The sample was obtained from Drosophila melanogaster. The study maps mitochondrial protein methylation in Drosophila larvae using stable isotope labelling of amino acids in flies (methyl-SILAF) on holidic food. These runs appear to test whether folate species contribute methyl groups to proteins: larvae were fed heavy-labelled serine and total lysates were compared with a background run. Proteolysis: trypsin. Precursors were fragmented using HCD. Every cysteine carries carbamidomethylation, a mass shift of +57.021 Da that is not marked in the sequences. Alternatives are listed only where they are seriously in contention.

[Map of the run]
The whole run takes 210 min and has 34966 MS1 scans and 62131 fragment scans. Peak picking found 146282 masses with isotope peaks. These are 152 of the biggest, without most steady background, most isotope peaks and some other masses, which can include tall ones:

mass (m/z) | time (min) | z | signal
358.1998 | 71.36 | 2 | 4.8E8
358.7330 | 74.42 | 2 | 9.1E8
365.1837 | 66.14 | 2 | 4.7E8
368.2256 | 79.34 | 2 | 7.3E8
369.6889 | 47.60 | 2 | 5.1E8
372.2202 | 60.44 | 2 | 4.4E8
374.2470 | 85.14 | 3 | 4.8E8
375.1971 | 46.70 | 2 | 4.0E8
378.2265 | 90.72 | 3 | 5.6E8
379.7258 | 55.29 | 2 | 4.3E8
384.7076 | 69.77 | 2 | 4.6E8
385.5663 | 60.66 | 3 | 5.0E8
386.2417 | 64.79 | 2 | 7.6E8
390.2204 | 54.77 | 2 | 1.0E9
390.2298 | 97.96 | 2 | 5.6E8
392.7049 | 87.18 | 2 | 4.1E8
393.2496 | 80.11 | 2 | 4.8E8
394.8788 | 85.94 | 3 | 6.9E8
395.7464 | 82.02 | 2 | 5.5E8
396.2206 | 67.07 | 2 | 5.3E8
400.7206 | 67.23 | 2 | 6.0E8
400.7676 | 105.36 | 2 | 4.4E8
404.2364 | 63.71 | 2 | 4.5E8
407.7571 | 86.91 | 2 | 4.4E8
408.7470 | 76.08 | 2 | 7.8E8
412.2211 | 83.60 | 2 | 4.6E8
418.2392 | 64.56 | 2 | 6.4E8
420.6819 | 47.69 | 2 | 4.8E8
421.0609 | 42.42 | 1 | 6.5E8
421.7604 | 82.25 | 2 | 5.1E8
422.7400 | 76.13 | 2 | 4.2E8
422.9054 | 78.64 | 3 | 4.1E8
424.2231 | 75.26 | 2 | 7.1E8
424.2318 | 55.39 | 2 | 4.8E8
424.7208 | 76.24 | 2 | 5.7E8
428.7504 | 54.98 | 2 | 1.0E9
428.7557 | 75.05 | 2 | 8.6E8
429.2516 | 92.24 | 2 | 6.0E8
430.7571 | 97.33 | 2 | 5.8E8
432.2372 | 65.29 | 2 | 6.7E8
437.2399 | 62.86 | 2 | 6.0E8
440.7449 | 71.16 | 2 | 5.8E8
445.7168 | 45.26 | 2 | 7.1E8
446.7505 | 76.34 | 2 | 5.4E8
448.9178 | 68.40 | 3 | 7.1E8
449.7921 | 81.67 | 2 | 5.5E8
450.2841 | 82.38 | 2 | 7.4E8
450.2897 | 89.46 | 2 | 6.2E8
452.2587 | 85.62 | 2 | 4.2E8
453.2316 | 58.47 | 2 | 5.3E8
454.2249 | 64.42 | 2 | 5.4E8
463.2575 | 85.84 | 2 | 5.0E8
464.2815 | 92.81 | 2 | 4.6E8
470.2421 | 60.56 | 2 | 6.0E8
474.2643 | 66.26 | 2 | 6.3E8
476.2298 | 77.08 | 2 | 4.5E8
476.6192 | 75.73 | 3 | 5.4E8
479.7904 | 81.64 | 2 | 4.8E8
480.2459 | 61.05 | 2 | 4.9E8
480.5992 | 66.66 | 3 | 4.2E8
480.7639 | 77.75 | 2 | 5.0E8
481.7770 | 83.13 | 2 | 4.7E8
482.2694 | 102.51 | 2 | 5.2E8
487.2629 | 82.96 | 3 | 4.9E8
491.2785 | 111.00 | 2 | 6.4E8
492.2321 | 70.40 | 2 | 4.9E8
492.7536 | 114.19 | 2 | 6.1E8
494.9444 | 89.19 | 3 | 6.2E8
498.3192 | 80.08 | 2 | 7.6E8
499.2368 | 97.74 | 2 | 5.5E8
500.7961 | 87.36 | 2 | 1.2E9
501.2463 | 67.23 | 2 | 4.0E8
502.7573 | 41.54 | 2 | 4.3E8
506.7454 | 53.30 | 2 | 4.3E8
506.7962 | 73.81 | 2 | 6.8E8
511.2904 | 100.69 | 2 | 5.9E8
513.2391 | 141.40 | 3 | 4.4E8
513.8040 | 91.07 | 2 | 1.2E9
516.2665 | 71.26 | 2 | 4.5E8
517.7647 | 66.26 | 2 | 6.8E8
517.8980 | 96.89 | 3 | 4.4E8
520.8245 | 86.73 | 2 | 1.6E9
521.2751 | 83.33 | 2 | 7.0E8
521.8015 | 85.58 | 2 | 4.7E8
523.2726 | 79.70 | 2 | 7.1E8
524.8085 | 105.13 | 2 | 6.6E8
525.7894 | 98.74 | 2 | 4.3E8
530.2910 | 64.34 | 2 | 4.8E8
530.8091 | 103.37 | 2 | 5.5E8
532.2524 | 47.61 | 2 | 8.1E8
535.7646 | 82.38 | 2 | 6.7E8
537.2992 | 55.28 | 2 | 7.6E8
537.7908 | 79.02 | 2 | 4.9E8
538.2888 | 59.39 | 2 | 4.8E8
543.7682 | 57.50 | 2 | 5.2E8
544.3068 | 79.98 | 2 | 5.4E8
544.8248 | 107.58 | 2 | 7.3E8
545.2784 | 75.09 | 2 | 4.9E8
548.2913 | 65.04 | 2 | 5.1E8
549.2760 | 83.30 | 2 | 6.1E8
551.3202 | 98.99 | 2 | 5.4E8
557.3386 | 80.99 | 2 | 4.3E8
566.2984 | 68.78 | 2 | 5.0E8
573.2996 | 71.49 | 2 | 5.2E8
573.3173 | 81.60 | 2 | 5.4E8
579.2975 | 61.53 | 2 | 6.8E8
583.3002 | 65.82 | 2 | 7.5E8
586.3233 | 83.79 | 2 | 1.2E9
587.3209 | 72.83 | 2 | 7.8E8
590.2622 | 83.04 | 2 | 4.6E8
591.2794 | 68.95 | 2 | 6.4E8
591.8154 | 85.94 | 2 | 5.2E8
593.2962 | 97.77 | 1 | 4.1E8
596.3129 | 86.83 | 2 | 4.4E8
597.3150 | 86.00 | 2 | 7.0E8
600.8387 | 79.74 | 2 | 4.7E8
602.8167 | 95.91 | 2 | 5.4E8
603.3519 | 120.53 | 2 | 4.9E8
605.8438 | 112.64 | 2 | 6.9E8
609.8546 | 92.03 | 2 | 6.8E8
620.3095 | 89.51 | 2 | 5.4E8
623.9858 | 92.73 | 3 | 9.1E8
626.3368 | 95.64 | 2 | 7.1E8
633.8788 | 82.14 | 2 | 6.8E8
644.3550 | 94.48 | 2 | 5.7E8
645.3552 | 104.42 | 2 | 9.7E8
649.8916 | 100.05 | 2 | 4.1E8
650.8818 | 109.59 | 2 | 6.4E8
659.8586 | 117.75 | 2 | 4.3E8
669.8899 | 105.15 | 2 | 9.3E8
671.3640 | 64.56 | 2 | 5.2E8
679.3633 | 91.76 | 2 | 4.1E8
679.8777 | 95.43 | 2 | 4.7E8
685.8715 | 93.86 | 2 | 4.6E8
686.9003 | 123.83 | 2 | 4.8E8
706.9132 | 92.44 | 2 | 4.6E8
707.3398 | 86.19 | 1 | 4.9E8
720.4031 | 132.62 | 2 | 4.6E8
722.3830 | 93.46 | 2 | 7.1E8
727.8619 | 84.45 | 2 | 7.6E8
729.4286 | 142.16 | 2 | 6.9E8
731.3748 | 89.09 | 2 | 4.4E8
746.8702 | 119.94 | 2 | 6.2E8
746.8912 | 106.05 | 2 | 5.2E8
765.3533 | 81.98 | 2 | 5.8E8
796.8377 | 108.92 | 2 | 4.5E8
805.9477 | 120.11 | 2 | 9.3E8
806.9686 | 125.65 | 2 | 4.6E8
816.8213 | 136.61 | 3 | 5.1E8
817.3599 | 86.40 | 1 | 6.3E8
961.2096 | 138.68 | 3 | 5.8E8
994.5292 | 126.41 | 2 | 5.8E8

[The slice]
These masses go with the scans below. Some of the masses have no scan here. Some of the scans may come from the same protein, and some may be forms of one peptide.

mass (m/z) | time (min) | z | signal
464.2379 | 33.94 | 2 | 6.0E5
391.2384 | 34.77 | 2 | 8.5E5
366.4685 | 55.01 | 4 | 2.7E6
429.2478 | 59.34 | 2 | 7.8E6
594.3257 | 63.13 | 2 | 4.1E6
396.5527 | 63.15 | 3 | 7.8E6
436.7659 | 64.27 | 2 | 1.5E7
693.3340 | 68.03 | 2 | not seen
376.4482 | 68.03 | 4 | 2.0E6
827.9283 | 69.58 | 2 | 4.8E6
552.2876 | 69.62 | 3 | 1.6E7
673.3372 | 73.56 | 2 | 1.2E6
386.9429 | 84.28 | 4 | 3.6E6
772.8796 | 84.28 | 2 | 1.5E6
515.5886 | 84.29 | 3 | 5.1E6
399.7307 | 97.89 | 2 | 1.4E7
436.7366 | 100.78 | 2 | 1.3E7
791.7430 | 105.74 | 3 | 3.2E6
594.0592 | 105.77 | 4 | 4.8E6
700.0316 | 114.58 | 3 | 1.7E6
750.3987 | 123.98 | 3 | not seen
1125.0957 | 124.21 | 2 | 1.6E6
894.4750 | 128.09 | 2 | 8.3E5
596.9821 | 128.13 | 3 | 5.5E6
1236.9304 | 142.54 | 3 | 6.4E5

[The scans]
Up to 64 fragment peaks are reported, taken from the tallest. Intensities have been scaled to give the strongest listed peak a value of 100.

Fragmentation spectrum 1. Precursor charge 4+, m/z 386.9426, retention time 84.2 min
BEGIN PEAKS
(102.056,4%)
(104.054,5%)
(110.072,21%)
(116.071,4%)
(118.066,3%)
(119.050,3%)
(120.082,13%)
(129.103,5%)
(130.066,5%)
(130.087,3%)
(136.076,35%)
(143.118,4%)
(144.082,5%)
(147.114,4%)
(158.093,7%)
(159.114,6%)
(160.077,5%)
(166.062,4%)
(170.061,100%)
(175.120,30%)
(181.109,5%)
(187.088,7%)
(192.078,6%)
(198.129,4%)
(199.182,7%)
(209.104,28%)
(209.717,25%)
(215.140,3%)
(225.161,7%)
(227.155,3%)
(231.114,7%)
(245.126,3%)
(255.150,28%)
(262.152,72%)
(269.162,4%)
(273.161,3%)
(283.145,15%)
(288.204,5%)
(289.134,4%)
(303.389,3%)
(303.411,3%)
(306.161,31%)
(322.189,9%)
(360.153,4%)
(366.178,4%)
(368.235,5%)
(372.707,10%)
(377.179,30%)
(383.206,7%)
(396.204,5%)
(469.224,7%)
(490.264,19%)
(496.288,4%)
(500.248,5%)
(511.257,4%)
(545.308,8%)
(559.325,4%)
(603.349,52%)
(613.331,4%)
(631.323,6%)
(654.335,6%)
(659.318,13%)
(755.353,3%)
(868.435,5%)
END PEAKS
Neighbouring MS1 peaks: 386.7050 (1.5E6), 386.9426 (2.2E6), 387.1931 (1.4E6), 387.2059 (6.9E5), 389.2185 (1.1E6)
Best match: AHIFGQHVADYMR
Reliability: 0.99
Could also be: n/a
Source protein: Large ribosomal subunit protein uL18 (RpL5, Q9W5R8)
Identified fragments: 104.054 is imm(M), 110.072 is imm(H), 120.082 is imm(F), 136.076 is imm(Y), 158.093 is y1-NH3+, 175.120 is y1+, 181.109 is a2+, 209.104 is b2+, 289.134 is y2-NH3+, 306.161 is y2+, 322.189 is b3+, 396.204 is b7++, 469.224 is y3+, 654.335 is b6+

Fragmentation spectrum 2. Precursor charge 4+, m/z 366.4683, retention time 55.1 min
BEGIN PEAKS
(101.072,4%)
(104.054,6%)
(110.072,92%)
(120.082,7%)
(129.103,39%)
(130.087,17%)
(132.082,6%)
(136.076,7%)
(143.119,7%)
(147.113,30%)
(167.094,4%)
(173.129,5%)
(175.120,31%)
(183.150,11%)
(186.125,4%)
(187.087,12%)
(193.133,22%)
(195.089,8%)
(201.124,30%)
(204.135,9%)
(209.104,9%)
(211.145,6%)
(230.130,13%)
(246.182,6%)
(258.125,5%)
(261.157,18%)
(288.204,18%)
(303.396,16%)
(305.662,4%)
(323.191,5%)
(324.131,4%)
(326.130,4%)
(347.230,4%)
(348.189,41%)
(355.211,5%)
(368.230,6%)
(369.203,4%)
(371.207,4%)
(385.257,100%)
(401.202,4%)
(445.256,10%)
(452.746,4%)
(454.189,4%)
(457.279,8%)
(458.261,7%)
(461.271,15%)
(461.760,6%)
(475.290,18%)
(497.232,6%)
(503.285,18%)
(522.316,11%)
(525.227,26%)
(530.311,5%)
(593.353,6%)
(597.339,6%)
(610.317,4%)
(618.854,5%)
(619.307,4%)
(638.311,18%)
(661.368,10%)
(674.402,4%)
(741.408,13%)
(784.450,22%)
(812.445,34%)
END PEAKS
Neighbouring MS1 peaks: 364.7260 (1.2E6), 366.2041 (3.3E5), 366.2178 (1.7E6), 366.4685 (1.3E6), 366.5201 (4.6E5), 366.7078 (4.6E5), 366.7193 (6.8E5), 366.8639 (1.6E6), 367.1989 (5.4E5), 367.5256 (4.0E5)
Best match: KPLRYPNAHPIR isolated at M+1
Reliability: 0.99
Could also be: n/a
Source protein: Large ribosomal subunit protein mL38 (mRpL38, Q9VY48)
Identified fragments: 110.072 is imm(H), 136.076 is imm(Y), 175.120 is y1+, 193.133 is y3++, 288.204 is y2+, 368.230 is y3-NH3+, 385.257 is y3+, 445.256 is y11+++, 522.316 is y4+, 530.311 is internal PLRY, 593.353 is y5+, 618.854 is y10++, 741.408 is internal PLRYPN

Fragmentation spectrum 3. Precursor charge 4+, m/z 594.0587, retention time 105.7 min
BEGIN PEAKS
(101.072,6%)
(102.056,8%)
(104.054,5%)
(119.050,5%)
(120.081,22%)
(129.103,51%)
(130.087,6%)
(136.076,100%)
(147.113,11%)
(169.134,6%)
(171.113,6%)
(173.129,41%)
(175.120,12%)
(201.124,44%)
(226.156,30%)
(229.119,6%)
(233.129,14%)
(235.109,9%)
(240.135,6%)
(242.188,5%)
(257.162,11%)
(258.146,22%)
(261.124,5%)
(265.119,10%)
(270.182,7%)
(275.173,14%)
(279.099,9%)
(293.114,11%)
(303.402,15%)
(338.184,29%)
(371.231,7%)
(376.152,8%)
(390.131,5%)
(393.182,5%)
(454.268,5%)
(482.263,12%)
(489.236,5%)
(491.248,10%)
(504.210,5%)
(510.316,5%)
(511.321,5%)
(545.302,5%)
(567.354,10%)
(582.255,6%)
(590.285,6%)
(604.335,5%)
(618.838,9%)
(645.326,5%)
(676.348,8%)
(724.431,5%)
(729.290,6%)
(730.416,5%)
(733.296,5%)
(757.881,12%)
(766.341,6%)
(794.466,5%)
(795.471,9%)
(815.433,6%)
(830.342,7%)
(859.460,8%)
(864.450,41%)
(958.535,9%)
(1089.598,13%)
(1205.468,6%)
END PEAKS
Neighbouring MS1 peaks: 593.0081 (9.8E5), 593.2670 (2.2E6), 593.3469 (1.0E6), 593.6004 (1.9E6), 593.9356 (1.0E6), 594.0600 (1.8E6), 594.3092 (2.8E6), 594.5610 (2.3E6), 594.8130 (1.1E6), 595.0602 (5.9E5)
Best match: IKEPVYEYDFPKPYLTDQK
Reliability: 0.99
Could also be: n/a
Source protein: Large ribosomal subunit protein mL38 (mRpL38, Q9VY48)
Identified fragments: 101.072 is imm(Q), 102.056 is imm(E), 120.081 is imm(F), 129.103 is y1-H2O+, 130.087 is y1-NH3+, 136.076 is imm(Y), 147.113 is y1+, 242.188 is b2+, 257.162 is y2-H2O+, 258.146 is y2-NH3+, 275.173 is y2+, 371.231 is b3+, 454.268 is internal KEPV, 489.236 is internal EPVY, 491.248 is y4+, 545.302 is y9++, 567.354 is b5+, 590.285 is internal PYLTD, 604.335 is y5+, 618.838 is y10++, 676.348 is y11++, 730.416 is b6+, 757.881 is y12++, 859.460 is b7+, 864.450 is y7+, 1089.598 is y9+

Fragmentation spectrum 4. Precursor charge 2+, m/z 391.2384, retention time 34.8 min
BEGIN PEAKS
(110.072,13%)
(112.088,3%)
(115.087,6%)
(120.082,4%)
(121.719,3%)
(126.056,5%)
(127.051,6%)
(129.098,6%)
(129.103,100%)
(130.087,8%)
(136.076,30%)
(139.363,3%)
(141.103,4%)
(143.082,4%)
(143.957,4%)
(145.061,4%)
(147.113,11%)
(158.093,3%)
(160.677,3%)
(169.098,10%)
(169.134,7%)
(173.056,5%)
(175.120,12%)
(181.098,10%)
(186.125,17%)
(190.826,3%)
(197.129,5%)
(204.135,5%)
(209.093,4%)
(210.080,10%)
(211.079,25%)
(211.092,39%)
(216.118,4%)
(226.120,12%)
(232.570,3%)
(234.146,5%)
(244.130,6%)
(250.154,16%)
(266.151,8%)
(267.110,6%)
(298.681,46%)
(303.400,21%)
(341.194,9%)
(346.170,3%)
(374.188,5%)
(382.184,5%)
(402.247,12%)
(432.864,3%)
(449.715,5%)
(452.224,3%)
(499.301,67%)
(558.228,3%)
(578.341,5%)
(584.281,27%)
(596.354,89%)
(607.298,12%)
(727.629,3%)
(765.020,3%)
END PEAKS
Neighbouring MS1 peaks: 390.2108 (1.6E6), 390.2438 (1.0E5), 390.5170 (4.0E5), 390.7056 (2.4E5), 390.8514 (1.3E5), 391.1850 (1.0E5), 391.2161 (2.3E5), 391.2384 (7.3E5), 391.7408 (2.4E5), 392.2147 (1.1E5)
Best match: GKPPGVAR
Reliability: 0.65
Could also be: n/a
Source protein: Large ribosomal subunit protein mL38 (mRpL38, Q9VY48), if the peptide is right
Identified fragments: 112.088 is imm(R-NH3), 158.093 is y1-NH3+, 169.098 is b2-NH3+, 175.120 is y1+, 186.125 is b2+, 250.154 is y5++, 266.151 is b3-NH3+, 298.681 is y6++, 402.247 is y4+, 499.301 is y5+, 596.354 is y6+

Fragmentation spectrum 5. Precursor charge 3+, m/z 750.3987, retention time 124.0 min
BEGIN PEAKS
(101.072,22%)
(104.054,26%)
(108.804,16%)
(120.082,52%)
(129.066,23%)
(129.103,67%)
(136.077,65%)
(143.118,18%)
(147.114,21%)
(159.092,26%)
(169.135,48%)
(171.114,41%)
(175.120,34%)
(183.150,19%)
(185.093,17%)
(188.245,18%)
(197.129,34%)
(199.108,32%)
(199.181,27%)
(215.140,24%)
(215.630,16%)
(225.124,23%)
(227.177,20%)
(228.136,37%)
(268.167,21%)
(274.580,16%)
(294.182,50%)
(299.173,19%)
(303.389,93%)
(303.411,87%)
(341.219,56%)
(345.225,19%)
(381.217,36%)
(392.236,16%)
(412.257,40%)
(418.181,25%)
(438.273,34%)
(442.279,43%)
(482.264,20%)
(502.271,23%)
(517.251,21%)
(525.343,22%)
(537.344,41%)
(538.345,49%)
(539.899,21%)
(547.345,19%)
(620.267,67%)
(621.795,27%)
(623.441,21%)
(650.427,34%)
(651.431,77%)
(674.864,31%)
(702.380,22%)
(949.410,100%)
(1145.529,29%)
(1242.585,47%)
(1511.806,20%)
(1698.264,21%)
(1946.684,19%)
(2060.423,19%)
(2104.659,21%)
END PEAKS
Best match: IINLAPSPVTPPVPTMPGMCR isolated at M+1
Reliability: 0.90
Could also be: n/a
Source protein: Phosphatidylinositol-4,5-bisphosphate 4-phosphatase (Dmel\CG6707, Q9VT69)
Identified fragments: 104.054 is imm(M), 175.120 is y1+, 199.181 is a2+, 227.177 is b2+, 294.182 is internal PPV, 299.173 is internal NLA, 341.219 is b3+, 381.217 is internal PSPV, 412.257 is internal INLA, 482.264 is internal PSPVT, 525.343 is b5+, 620.267 is y5+, 621.795 is y11++, 949.410 is y8+, 1145.529 is y10+, 1242.585 is y11+

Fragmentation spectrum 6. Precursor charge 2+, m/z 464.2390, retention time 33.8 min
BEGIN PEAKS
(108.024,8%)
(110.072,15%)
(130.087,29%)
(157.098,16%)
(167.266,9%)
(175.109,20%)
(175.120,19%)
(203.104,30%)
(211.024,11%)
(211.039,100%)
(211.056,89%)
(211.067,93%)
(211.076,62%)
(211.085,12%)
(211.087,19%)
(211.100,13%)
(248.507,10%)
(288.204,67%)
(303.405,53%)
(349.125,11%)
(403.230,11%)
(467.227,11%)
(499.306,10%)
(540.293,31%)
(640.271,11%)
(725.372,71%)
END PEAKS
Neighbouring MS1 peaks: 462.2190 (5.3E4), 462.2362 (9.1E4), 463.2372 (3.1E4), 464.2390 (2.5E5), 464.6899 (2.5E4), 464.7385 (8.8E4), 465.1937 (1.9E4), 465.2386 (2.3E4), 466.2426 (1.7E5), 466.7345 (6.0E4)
Best match: TTGQHDLR
Reliability: 0.99
Could also be: n/a
Source protein: Large ribosomal subunit protein mL38 (mRpL38, Q9VY48)
Identified fragments: 110.072 is imm(H), 175.109 is a2+, 175.120 is y1+, 203.104 is b2+, 288.204 is y2+, 403.230 is y3+, 540.293 is y4+, 640.271 is b6+, 725.372 is y6+

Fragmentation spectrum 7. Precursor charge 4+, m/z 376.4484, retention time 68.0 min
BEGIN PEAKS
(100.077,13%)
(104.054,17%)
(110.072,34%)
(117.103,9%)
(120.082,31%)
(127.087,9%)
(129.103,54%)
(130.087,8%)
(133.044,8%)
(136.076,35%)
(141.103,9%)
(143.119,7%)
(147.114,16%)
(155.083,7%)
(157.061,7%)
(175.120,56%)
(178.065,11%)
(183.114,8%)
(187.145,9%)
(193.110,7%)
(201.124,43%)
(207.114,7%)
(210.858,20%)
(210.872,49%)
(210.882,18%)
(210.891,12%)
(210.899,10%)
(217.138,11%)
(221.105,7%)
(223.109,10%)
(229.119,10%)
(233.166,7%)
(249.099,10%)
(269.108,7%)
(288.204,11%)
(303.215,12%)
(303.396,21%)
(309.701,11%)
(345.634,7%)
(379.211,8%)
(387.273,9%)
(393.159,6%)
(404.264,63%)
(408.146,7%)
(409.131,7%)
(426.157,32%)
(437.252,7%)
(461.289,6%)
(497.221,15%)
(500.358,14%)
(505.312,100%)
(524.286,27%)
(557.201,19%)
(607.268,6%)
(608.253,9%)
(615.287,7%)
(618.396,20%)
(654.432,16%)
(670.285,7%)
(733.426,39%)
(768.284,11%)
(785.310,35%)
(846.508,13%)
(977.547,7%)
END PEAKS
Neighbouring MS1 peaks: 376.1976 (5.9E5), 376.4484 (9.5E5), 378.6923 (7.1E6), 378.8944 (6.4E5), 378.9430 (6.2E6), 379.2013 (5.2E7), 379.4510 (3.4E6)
Best match: VCQHMIDITTKR isolated at M+1
Reliability: 0.99
Could also be: n/a
Source protein: Phosphatidylinositol-4,5-bisphosphate 4-phosphatase (Dmel\CG6707, Q9VT69)
Identified fragments: 104.054 is imm(M), 110.072 is imm(H), 133.044 is imm(C(cam)), 175.120 is y1+, 303.215 is y2+, 309.701 is y5++, 404.264 is y3+, 426.157 is internal CQH, 497.221 is internal HMID, 505.312 is y4+, 557.201 is internal CQHM, 618.396 is y5+, 733.426 is y6+, 846.508 is y7+, 977.547 is y8+

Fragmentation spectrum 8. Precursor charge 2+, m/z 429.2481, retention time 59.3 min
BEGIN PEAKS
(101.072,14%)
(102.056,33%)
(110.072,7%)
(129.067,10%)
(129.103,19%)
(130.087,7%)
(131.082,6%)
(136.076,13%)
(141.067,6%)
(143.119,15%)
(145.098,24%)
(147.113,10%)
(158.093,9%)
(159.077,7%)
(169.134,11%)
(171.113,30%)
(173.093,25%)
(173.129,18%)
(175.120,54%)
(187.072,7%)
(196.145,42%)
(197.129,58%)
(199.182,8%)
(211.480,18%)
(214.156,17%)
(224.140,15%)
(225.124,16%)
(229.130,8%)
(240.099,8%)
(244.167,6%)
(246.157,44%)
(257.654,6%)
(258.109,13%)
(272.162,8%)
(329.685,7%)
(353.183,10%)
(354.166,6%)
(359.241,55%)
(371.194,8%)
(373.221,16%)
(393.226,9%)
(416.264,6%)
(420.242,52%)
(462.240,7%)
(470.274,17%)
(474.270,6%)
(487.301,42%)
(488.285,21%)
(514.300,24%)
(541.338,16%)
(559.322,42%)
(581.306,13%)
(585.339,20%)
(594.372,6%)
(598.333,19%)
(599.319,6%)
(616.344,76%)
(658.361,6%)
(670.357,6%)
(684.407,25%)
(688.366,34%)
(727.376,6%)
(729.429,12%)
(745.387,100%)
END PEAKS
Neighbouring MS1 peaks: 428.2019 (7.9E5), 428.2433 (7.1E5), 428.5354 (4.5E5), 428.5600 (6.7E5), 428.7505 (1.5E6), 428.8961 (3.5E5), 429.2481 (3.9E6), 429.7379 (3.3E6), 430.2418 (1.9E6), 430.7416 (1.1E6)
Best match: QLEQLAR
Reliability: 0.99
Could also be: n/a
Source protein: Large ribosomal subunit protein mL38 (mRpL38, Q9VY48)
Identified fragments: 101.072 is a1+, 102.056 is imm(E), 158.093 is y1-NH3+, 175.120 is y1+, 214.156 is a2+, 224.140 is b2-H2O+, 225.124 is b2-NH3+, 229.130 is y2-NH3+, 246.157 is y2+, 353.183 is b3-H2O+, 354.166 is b3-NH3+, 359.241 is y3+, 371.194 is b3+, 420.242 is parent-H2O++, 470.274 is y4-NH3+, 487.301 is y4+, 598.333 is y5-H2O+, 599.319 is y5-NH3+, 616.344 is y5+, 729.429 is y6+
Probably co-isolated: LGEAEIAR, charge 2, m/z 429.74; its peaks: 171.113 is b2+, 488.285 is y4+, 559.322 is y5+, 688.366 is y6+, 745.387 is y7+

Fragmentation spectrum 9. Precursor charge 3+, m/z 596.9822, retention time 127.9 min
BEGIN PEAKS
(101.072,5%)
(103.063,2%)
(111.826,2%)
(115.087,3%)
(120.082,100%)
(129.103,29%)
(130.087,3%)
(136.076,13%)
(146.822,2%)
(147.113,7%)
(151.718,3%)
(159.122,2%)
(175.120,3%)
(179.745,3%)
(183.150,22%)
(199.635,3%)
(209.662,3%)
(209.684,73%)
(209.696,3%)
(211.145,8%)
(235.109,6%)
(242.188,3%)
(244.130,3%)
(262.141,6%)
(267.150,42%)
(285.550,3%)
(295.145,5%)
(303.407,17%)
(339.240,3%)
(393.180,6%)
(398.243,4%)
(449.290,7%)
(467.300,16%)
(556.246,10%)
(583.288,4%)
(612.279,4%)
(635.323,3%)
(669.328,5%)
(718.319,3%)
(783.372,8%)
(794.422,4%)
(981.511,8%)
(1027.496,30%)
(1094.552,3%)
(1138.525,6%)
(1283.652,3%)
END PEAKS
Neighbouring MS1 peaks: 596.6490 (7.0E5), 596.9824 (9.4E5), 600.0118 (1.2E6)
Best match: FFPLKQPFNLYMDK isolated at M+1
Reliability: 0.99
Could also be: n/a
Source protein: Large ribosomal subunit protein mL38 (mRpL38, Q9VY48)
Identified fragments: 101.072 is imm(Q), 120.082 is imm(F), 129.103 is y1-H2O+, 130.087 is y1-NH3+, 136.076 is imm(Y), 147.113 is y1+, 183.150 is internal PL-CO, 211.145 is internal PL, 242.188 is internal LK, 244.130 is y2-H2O+, 262.141 is y2+, 267.150 is a2+, 295.145 is b2+, 339.240 is internal PLK, 393.180 is y3+, 467.300 is internal PLKQ, 556.246 is y4+, 635.323 is internal PFNLY, 669.328 is y5+, 783.372 is y6+, 1027.496 is y8+, 1138.525 is y9-NH3+, 1283.652 is y10+

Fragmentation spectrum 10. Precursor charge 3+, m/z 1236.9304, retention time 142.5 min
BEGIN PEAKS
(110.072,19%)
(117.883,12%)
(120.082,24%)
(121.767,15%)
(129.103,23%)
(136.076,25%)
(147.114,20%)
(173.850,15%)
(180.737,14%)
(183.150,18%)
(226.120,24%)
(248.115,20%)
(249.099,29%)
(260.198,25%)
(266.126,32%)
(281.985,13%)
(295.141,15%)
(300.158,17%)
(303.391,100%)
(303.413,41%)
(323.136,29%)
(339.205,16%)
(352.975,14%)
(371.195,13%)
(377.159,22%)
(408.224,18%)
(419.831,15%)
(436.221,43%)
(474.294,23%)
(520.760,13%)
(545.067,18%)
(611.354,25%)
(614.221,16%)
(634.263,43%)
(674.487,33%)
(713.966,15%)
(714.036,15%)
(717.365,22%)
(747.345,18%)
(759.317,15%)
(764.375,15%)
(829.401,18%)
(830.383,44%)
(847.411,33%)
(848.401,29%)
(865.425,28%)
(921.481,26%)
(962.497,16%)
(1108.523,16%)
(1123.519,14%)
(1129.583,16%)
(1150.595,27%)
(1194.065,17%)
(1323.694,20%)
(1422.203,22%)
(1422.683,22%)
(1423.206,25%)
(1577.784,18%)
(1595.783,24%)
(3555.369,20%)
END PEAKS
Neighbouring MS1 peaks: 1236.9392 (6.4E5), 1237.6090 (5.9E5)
Best match: QHQEQLTPAGLAFYQTN[Deamidated]WDESLTQFYHDVLK
Reliability: 0.60
Could also be: QHQEQLTPAGLAFYQ[Deamidated]TNWDESLTQFYHDVLK 0.20; QHQEQLTPAGLAFYQTNWDESLTQFYHDVLK isolated at M+1 0.05
Source protein: Large ribosomal subunit protein mL38 (mRpL38, Q9VY48)
Identified fragments, assuming the first: 110.072 is imm(H), 120.082 is imm(F), 129.103 is y1-H2O+, 136.076 is imm(Y), 147.114 is y1+, 226.120 is internal PAG, 248.115 is b2-H2O+, 249.099 is b2-NH3+, 260.198 is y2+, 266.126 is b2+, 339.205 is internal PAGL, 371.195 is internal EQL, 377.159 is b3-NH3+, 474.294 is y4+, 611.354 is y5+, 634.263 is b5-NH3+, 747.345 is b6-NH3+, 764.375 is b6+, 847.411 is b7-H2O+, 848.401 is b7-NH3+, 865.425 is b7+, 921.481 is y7+, 1150.595 is y9+, 1422.683 is y24++

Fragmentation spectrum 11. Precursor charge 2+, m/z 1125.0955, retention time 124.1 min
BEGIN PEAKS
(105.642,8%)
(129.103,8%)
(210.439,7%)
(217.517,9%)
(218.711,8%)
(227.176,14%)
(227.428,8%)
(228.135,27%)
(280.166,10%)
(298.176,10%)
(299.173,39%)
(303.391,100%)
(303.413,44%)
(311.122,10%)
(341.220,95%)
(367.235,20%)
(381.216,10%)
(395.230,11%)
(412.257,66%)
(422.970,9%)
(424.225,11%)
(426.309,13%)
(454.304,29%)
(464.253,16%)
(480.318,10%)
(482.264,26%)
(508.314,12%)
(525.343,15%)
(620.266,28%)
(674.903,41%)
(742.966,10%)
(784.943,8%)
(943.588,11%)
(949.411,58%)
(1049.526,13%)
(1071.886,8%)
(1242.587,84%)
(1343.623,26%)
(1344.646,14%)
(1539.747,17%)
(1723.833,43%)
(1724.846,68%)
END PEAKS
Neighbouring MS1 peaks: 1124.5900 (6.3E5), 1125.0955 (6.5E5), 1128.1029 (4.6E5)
Best match: IINLAPSPVTPPVPTMPGMCR isolated at M+1
Reliability: 0.90
Could also be: n/a
Source protein: Phosphatidylinositol-4,5-bisphosphate 4-phosphatase (Dmel\CG6707, Q9VT69)
Identified fragments: 227.176 is b2+, 280.166 is internal PVT-H2O, 298.176 is internal PVT, 299.173 is internal NLA, 341.220 is b3+, 381.216 is internal PSPV, 395.230 is internal PVTP, 412.257 is internal INLA, 426.309 is a4+, 454.304 is b4+, 482.264 is internal PSPVT, 508.314 is b5-NH3+, 525.343 is b5+, 620.266 is y5+, 949.411 is y8+, 1242.587 is y11+, 1343.623 is y12+, 1539.747 is y14+, 1723.833 is y16+, 1724.846 is y16+ isotope

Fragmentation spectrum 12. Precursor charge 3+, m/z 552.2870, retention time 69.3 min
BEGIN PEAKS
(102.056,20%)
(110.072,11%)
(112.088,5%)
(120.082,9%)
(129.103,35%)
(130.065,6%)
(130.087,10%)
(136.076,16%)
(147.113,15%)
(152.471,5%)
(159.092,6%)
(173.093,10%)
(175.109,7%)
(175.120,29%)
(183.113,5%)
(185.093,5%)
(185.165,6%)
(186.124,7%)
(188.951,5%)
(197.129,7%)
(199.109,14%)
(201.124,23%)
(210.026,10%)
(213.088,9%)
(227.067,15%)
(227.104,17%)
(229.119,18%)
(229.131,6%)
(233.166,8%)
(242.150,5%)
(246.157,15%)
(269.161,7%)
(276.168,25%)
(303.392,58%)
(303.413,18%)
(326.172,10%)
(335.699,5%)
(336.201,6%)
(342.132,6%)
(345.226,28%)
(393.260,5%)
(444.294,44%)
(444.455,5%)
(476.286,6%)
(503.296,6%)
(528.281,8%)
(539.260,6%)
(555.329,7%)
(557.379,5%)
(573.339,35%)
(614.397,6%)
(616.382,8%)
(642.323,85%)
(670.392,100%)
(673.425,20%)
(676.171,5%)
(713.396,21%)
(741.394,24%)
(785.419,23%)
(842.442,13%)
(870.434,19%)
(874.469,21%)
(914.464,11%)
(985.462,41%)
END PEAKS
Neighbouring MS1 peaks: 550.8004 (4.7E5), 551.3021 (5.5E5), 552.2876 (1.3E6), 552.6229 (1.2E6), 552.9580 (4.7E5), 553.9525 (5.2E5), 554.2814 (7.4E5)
Best match: IREENVEDPEVVAR
Reliability: 0.99
Could also be: n/a
Source protein: Large ribosomal subunit protein mL38 (mRpL38, Q9VY48)
Identified fragments: 102.056 is imm(E), 112.088 is imm(R-NH3), 175.120 is y1+, 185.093 is internal DP-CO, 199.109 is internal PE-CO, 201.124 is internal VE-CO, 213.088 is internal DP, 227.104 is internal PE, 229.119 is internal VE, 229.131 is y2-NH3+, 246.157 is y2+, 326.172 is internal PEV, 335.699 is y6++, 342.132 is internal EDP, 345.226 is y3+, 444.294 is y4+, 528.281 is b4+, 555.329 is y5-H2O+, 573.339 is y5+, 642.323 is b5+, 670.392 is y6+, 713.396 is a6+, 741.394 is b6+, 785.419 is y7+, 842.442 is a7+, 870.434 is b7+, 914.464 is y8+, 985.462 is b8+

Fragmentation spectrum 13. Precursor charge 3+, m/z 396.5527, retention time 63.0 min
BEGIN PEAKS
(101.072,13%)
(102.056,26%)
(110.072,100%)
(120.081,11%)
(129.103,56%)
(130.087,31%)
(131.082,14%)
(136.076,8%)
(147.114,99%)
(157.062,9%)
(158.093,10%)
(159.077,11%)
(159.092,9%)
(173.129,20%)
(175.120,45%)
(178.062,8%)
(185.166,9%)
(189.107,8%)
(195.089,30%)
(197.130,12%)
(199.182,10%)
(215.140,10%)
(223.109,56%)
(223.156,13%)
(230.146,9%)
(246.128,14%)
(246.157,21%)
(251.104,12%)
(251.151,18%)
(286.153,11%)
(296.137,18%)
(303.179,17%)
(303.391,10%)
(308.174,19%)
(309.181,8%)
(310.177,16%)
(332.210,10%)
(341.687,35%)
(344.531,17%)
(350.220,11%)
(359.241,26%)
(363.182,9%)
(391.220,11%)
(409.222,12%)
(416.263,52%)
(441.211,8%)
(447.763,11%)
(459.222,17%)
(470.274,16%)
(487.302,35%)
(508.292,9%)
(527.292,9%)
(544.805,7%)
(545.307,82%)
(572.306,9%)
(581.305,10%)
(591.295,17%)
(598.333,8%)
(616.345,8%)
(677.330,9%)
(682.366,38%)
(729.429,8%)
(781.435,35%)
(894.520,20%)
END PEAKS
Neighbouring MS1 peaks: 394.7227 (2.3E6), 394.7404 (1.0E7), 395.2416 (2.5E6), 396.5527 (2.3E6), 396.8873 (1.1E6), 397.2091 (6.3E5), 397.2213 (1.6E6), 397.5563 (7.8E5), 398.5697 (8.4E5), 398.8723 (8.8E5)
Relative to scan 8, this peptide measures about 330.15 Da heavier. Recurring here: scan 8's y1+, y2+, y3+, y4+, y5+ and y6+.
Best match: SDKQLEQLAR
Reliability: 0.99
Could also be: n/a
Source protein: Large ribosomal subunit protein mL38 (mRpL38, Q9VY48)
Identified fragments: 101.072 is imm(Q), 102.056 is imm(E), 158.093 is y1-NH3+, 175.120 is y1+, 246.157 is y2+, 359.241 is y3+, 441.211 is b4-H2O+, 459.222 is b4+, 470.274 is y4-NH3+, 487.302 is y4+, 572.306 is b5+, 598.333 is y5-H2O+, 616.345 is y5+, 729.429 is y6+

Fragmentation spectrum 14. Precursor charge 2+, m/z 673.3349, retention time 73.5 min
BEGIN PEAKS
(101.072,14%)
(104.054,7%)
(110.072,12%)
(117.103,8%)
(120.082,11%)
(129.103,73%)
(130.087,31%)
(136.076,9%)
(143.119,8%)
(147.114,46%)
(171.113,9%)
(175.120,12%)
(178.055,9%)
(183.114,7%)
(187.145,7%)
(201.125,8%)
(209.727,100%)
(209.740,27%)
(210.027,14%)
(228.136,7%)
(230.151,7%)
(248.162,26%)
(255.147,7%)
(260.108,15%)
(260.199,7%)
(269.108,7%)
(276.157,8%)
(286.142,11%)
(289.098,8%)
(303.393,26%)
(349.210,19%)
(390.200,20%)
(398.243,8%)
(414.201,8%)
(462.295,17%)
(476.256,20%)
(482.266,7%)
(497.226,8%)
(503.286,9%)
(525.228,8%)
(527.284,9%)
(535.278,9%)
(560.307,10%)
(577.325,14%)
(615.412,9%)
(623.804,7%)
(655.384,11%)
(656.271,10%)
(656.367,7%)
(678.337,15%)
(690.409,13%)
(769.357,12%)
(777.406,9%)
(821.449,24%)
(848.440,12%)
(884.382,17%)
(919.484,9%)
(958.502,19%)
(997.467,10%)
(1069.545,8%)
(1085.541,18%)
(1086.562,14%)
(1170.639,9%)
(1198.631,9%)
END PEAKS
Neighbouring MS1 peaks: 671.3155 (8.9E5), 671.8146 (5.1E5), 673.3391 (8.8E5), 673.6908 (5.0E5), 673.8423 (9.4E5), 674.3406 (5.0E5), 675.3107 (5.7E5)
Best match: VCQHMIDITTK
Reliability: 0.99
Could also be: n/a
Source protein: Phosphatidylinositol-4,5-bisphosphate 4-phosphatase (Dmel\CG6707, Q9VT69)
Identified fragments: 101.072 is imm(Q), 104.054 is imm(M), 110.072 is imm(H), 129.103 is y1-H2O+, 130.087 is y1-NH3+, 147.114 is y1+, 230.151 is y2-H2O+, 248.162 is y2+, 260.108 is b2+, 349.210 is y3+, 462.295 is y4+, 525.228 is b4+, 535.278 is y9-NH3++, 577.325 is y5+, 623.804 is y10++, 656.271 is b5+, 690.409 is y6+, 769.357 is b6+, 821.449 is y7+, 884.382 is b7+, 958.502 is y8+, 997.467 is b8+, 1069.545 is y9-NH3+, 1086.562 is y9+

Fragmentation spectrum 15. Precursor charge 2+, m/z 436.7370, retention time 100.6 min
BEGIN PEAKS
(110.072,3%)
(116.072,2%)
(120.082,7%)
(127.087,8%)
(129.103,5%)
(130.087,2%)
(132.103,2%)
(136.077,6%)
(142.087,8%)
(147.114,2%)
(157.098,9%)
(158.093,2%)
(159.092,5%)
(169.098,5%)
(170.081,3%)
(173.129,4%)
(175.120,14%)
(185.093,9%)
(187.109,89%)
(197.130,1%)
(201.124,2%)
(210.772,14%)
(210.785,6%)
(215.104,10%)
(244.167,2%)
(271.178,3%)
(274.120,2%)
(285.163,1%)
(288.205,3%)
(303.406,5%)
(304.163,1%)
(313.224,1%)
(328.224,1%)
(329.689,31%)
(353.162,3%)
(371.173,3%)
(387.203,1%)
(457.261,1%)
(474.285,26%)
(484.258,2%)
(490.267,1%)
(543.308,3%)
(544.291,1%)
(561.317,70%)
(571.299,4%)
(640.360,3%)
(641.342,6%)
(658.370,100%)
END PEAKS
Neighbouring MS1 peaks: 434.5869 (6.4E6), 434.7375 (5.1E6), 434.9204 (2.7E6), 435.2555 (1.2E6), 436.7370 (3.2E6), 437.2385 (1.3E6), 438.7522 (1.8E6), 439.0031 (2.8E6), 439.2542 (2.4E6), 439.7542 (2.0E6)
Best match: DVPSWLR
Reliability: 0.99
Could also be: n/a
Source protein: Large ribosomal subunit protein mL38 (mRpL38, Q9VY48)
Identified fragments: 157.098 is internal PS-CO, 158.093 is y1-NH3+, 159.092 is imm(W), 175.120 is y1+, 185.093 is internal PS, 187.109 is a2+, 197.130 is internal VP, 215.104 is b2+, 271.178 is y2-NH3+, 274.120 is internal SW, 288.205 is y2+, 329.689 is y5++, 353.162 is internal PSW-H2O, 371.173 is internal PSW, 387.203 is internal SWL, 457.261 is y3-NH3+, 474.285 is y3+, 484.258 is internal PSWL, 543.308 is y4-H2O+, 544.291 is y4-NH3+, 561.317 is y4+, 640.360 is y5-H2O+, 641.342 is y5-NH3+, 658.370 is y5+

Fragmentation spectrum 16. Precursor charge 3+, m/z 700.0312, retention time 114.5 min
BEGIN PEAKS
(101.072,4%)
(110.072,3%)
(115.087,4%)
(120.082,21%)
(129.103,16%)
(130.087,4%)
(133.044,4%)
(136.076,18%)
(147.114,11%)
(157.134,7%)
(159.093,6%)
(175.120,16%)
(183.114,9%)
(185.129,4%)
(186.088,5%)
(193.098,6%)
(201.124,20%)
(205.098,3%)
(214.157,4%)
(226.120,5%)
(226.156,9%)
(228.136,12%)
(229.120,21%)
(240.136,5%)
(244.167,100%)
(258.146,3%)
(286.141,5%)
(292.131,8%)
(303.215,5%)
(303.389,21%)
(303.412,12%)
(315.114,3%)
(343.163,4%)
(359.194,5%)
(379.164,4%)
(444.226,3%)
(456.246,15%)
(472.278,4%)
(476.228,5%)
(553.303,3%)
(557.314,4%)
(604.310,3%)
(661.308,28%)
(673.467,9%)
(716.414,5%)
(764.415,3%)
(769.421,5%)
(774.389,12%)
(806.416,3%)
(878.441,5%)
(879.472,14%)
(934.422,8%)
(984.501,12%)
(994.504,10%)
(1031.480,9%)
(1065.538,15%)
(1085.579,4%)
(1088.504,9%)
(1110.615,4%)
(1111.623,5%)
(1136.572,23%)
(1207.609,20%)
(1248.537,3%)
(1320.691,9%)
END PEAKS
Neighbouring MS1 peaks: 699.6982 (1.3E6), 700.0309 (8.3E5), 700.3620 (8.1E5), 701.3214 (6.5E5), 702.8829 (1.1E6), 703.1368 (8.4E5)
Best match: LDLGSYQLAAADYGNLEKR isolated at M+1
Reliability: 0.99
Could also be: n/a
Source protein: Large ribosomal subunit protein mL38 (mRpL38, Q9VY48)
Identified fragments: 101.072 is imm(Q), 136.076 is imm(Y), 175.120 is y1+, 201.124 is a2+, 229.120 is b2+, 240.136 is internal LGS-H2O, 258.146 is internal LGS, 286.141 is internal DLG, 303.215 is y2+, 379.164 is internal SYQ, 604.310 is y11++, 716.414 is y6+, 806.416 is y14++, 878.441 is y16++, 879.472 is y7+, 994.504 is y8+, 1065.538 is y9+, 1085.579 is b11-H2O+, 1136.572 is y10+, 1207.609 is y11+, 1320.691 is y12+

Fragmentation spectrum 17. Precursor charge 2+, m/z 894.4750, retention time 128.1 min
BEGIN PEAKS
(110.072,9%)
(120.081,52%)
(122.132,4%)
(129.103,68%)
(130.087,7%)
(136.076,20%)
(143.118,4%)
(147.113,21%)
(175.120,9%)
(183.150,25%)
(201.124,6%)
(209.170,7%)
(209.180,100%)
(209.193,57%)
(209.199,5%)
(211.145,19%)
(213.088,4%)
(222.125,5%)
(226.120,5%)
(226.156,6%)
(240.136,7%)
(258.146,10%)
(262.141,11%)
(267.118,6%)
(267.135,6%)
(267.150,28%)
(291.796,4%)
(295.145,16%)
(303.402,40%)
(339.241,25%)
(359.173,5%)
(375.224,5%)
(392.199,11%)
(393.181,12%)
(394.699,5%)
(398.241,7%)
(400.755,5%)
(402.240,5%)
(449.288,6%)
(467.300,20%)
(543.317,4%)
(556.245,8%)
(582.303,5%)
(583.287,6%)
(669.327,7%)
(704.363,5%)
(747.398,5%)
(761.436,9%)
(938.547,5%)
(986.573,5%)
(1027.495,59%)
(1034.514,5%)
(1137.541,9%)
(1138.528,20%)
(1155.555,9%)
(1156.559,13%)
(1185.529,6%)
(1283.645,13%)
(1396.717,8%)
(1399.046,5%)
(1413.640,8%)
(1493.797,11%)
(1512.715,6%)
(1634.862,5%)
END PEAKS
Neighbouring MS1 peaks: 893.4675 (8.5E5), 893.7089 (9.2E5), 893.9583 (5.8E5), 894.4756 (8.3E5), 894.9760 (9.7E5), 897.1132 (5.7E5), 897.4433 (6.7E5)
Best match: FFPLKQPFNLYMDK
Reliability: 0.90
Could also be: n/a
Source protein: Large ribosomal subunit protein mL38 (mRpL38, Q9VY48)
Identified fragments: 120.081 is imm(F), 129.103 is y1-H2O+, 130.087 is y1-NH3+, 136.076 is imm(Y), 147.113 is y1+, 262.141 is y2+, 267.150 is a2+, 295.145 is b2+, 339.241 is internal PLK, 359.173 is internal PFN, 392.199 is b3+, 393.181 is y3+, 467.300 is internal PLKQ, 556.245 is y4+, 669.327 is y5+, 747.398 is y12++, 761.436 is b6+, 1027.495 is y8+, 1137.541 is y9-H2O+, 1138.528 is y9-NH3+, 1155.555 is y9+, 1283.645 is y10+, 1493.797 is y12+

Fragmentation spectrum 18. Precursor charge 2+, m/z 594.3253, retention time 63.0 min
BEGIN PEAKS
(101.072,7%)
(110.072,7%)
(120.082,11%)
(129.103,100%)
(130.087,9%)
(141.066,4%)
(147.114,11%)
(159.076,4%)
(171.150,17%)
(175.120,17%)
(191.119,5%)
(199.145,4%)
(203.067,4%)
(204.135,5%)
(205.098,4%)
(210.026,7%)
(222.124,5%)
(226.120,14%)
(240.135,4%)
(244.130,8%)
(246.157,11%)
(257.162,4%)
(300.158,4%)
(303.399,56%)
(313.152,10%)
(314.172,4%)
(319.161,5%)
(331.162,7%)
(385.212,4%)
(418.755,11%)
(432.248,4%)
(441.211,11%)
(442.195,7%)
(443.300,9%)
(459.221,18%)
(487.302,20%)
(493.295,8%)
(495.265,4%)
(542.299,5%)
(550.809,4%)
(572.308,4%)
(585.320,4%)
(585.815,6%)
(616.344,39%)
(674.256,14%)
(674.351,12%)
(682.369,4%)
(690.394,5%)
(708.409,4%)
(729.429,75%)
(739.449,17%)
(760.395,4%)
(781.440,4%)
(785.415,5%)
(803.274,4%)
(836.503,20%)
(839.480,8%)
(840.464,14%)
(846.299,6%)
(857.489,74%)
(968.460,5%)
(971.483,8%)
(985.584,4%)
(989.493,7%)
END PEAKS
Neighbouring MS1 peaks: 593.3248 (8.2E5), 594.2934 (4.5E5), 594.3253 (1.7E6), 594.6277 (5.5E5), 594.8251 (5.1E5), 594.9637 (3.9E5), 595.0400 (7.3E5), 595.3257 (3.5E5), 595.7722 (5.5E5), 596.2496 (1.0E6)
The same neutral mass as scan 13, in a different charge state and at about the same time. The peaks in common include scan 13's b4+, b5+, y1+, y2+, y4+, y5+ and y6+.
Best match: SDKQLEQLAR
Reliability: 0.99
Could also be: n/a
Source protein: Large ribosomal subunit protein mL38 (mRpL38, Q9VY48)
Identified fragments: 101.072 is imm(Q), 175.120 is y1+, 203.067 is b2+, 244.130 is internal DK, 246.157 is y2+, 257.162 is internal KQ, 313.152 is b3-H2O+, 331.162 is b3+, 441.211 is b4-H2O+, 442.195 is b4-NH3+, 459.221 is b4+, 487.302 is y4+, 493.295 is y8++, 542.299 is y9-NH3++, 550.809 is y9++, 572.308 is b5+, 585.320 is parent-H2O++, 585.815 is parent-NH3++, 616.344 is y5+, 729.429 is y6+, 839.480 is y7-H2O+, 840.464 is y7-NH3+, 857.489 is y7+, 985.584 is y8+

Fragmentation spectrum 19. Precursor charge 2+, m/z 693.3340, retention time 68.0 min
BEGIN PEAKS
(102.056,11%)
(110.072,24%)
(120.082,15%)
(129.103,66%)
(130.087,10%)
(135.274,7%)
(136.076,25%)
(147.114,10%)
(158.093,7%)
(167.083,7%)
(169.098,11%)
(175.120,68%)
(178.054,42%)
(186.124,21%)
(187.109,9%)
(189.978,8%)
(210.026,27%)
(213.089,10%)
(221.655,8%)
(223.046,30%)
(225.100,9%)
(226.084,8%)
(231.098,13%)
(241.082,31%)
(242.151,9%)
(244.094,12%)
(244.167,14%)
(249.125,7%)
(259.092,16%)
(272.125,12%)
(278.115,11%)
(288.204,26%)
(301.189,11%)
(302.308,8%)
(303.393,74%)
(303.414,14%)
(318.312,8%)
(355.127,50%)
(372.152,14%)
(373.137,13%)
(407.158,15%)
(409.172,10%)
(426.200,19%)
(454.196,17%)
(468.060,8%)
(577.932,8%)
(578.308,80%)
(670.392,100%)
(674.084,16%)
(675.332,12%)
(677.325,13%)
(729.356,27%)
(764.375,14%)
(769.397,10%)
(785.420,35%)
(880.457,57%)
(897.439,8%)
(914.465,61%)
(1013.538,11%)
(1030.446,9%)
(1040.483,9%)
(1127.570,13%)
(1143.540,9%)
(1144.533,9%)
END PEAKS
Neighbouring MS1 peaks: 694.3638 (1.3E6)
Relative to scan 12, the neutral mass is about 269.19 Da lighter. The peaks in common include that scan's y1+, y6+, y7+ and y8+. Shifted by that mass: that scan's b4+ to 259.092 (b2+ here), b5+ to 373.137 (b3+ here).
Best match: EENVEDPEVVAR
Reliability: 0.99
Could also be: n/a
Source protein: Large ribosomal subunit protein mL38 (mRpL38, Q9VY48)
Identified fragments: 102.056 is a1+, 158.093 is y1-NH3+, 175.120 is y1+, 231.098 is a2+, 241.082 is b2-H2O+, 259.092 is b2+, 355.127 is b3-H2O+, 373.137 is b3+, 454.196 is b4-H2O+, 670.392 is y6+, 785.420 is y7+, 897.439 is y8-NH3+, 914.465 is y8+, 1013.538 is y9+, 1127.570 is y10+

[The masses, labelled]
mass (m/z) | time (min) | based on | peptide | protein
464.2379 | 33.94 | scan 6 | TTGQHDLR | mRpL38
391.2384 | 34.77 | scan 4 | GKPPGVAR (uncertain) | mRpL38, if the peptide is right
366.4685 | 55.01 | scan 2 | KPLRYPNAHPIR isolated at M+1 | mRpL38
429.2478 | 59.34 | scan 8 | QLEQLAR | mRpL38
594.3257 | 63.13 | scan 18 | SDKQLEQLAR | mRpL38
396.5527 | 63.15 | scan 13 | SDKQLEQLAR | mRpL38
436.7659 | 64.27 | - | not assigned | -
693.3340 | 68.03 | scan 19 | EENVEDPEVVAR | mRpL38
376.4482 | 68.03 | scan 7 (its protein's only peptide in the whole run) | VCQHMIDITTKR isolated at M+1 | Phosphatidylinositol-4,5-bisphosphate 4-phosphatase (Q9VT69) (rests on one peptide)
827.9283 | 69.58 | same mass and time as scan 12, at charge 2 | IREENVEDPEVVAR | mRpL38
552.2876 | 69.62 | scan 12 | IREENVEDPEVVAR | mRpL38
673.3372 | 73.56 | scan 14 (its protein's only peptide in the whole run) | VCQHMIDITTK | Phosphatidylinositol-4,5-bisphosphate 4-phosphatase (Q9VT69) (rests on one peptide)
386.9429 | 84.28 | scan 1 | AHIFGQHVADYMR | RpL5
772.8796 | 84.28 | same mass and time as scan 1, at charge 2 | AHIFGQHVADYMR | RpL5
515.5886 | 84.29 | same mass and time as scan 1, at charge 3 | AHIFGQHVADYMR | RpL5
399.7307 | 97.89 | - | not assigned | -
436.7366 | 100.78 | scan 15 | DVPSWLR | mRpL38
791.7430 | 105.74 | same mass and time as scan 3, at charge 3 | IKEPVYEYDFPKPYLTDQK | mRpL38
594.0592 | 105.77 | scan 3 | IKEPVYEYDFPKPYLTDQK | mRpL38
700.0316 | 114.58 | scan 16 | LDLGSYQLAAADYGNLEKR isolated at M+1 | mRpL38
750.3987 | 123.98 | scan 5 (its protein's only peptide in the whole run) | IINLAPSPVTPPVPTMPGMCR isolated at M+1 | Phosphatidylinositol-4,5-bisphosphate 4-phosphatase (Q9VT69) (rests on one peptide)
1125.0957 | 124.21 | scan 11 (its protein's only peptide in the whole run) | IINLAPSPVTPPVPTMPGMCR isolated at M+1 | Phosphatidylinositol-4,5-bisphosphate 4-phosphatase (Q9VT69) (rests on one peptide)
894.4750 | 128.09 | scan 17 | FFPLKQPFNLYMDK | mRpL38
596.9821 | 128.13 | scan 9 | FFPLKQPFNLYMDK isolated at M+1 | mRpL38
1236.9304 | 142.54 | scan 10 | QHQEQLTPAGLAFYQTN[Deamidated]WDESLTQFYHDVLK (uncertain) | mRpL38

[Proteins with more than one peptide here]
- Scans 2, 3, 6, 8, 9, 10, 12, 13, 15, 16, 17, 18 and 19: 11 peptides of Large ribosomal subunit protein mL38 (mRpL38, Q9VY48). These scans cover residues 49-62, 90-99, 117-124, 264-282, 292-355 and 382-400 of its 416 residues. Scan 4 may belong here too.
- Scans 5, 7, 11 and 14: 3 peptides of Phosphatidylinositol-4,5-bisphosphate 4-phosphatase (Dmel\CG6707, Q9VT69). These scans cover residues 78-89 and 142-162 of its 266 residues.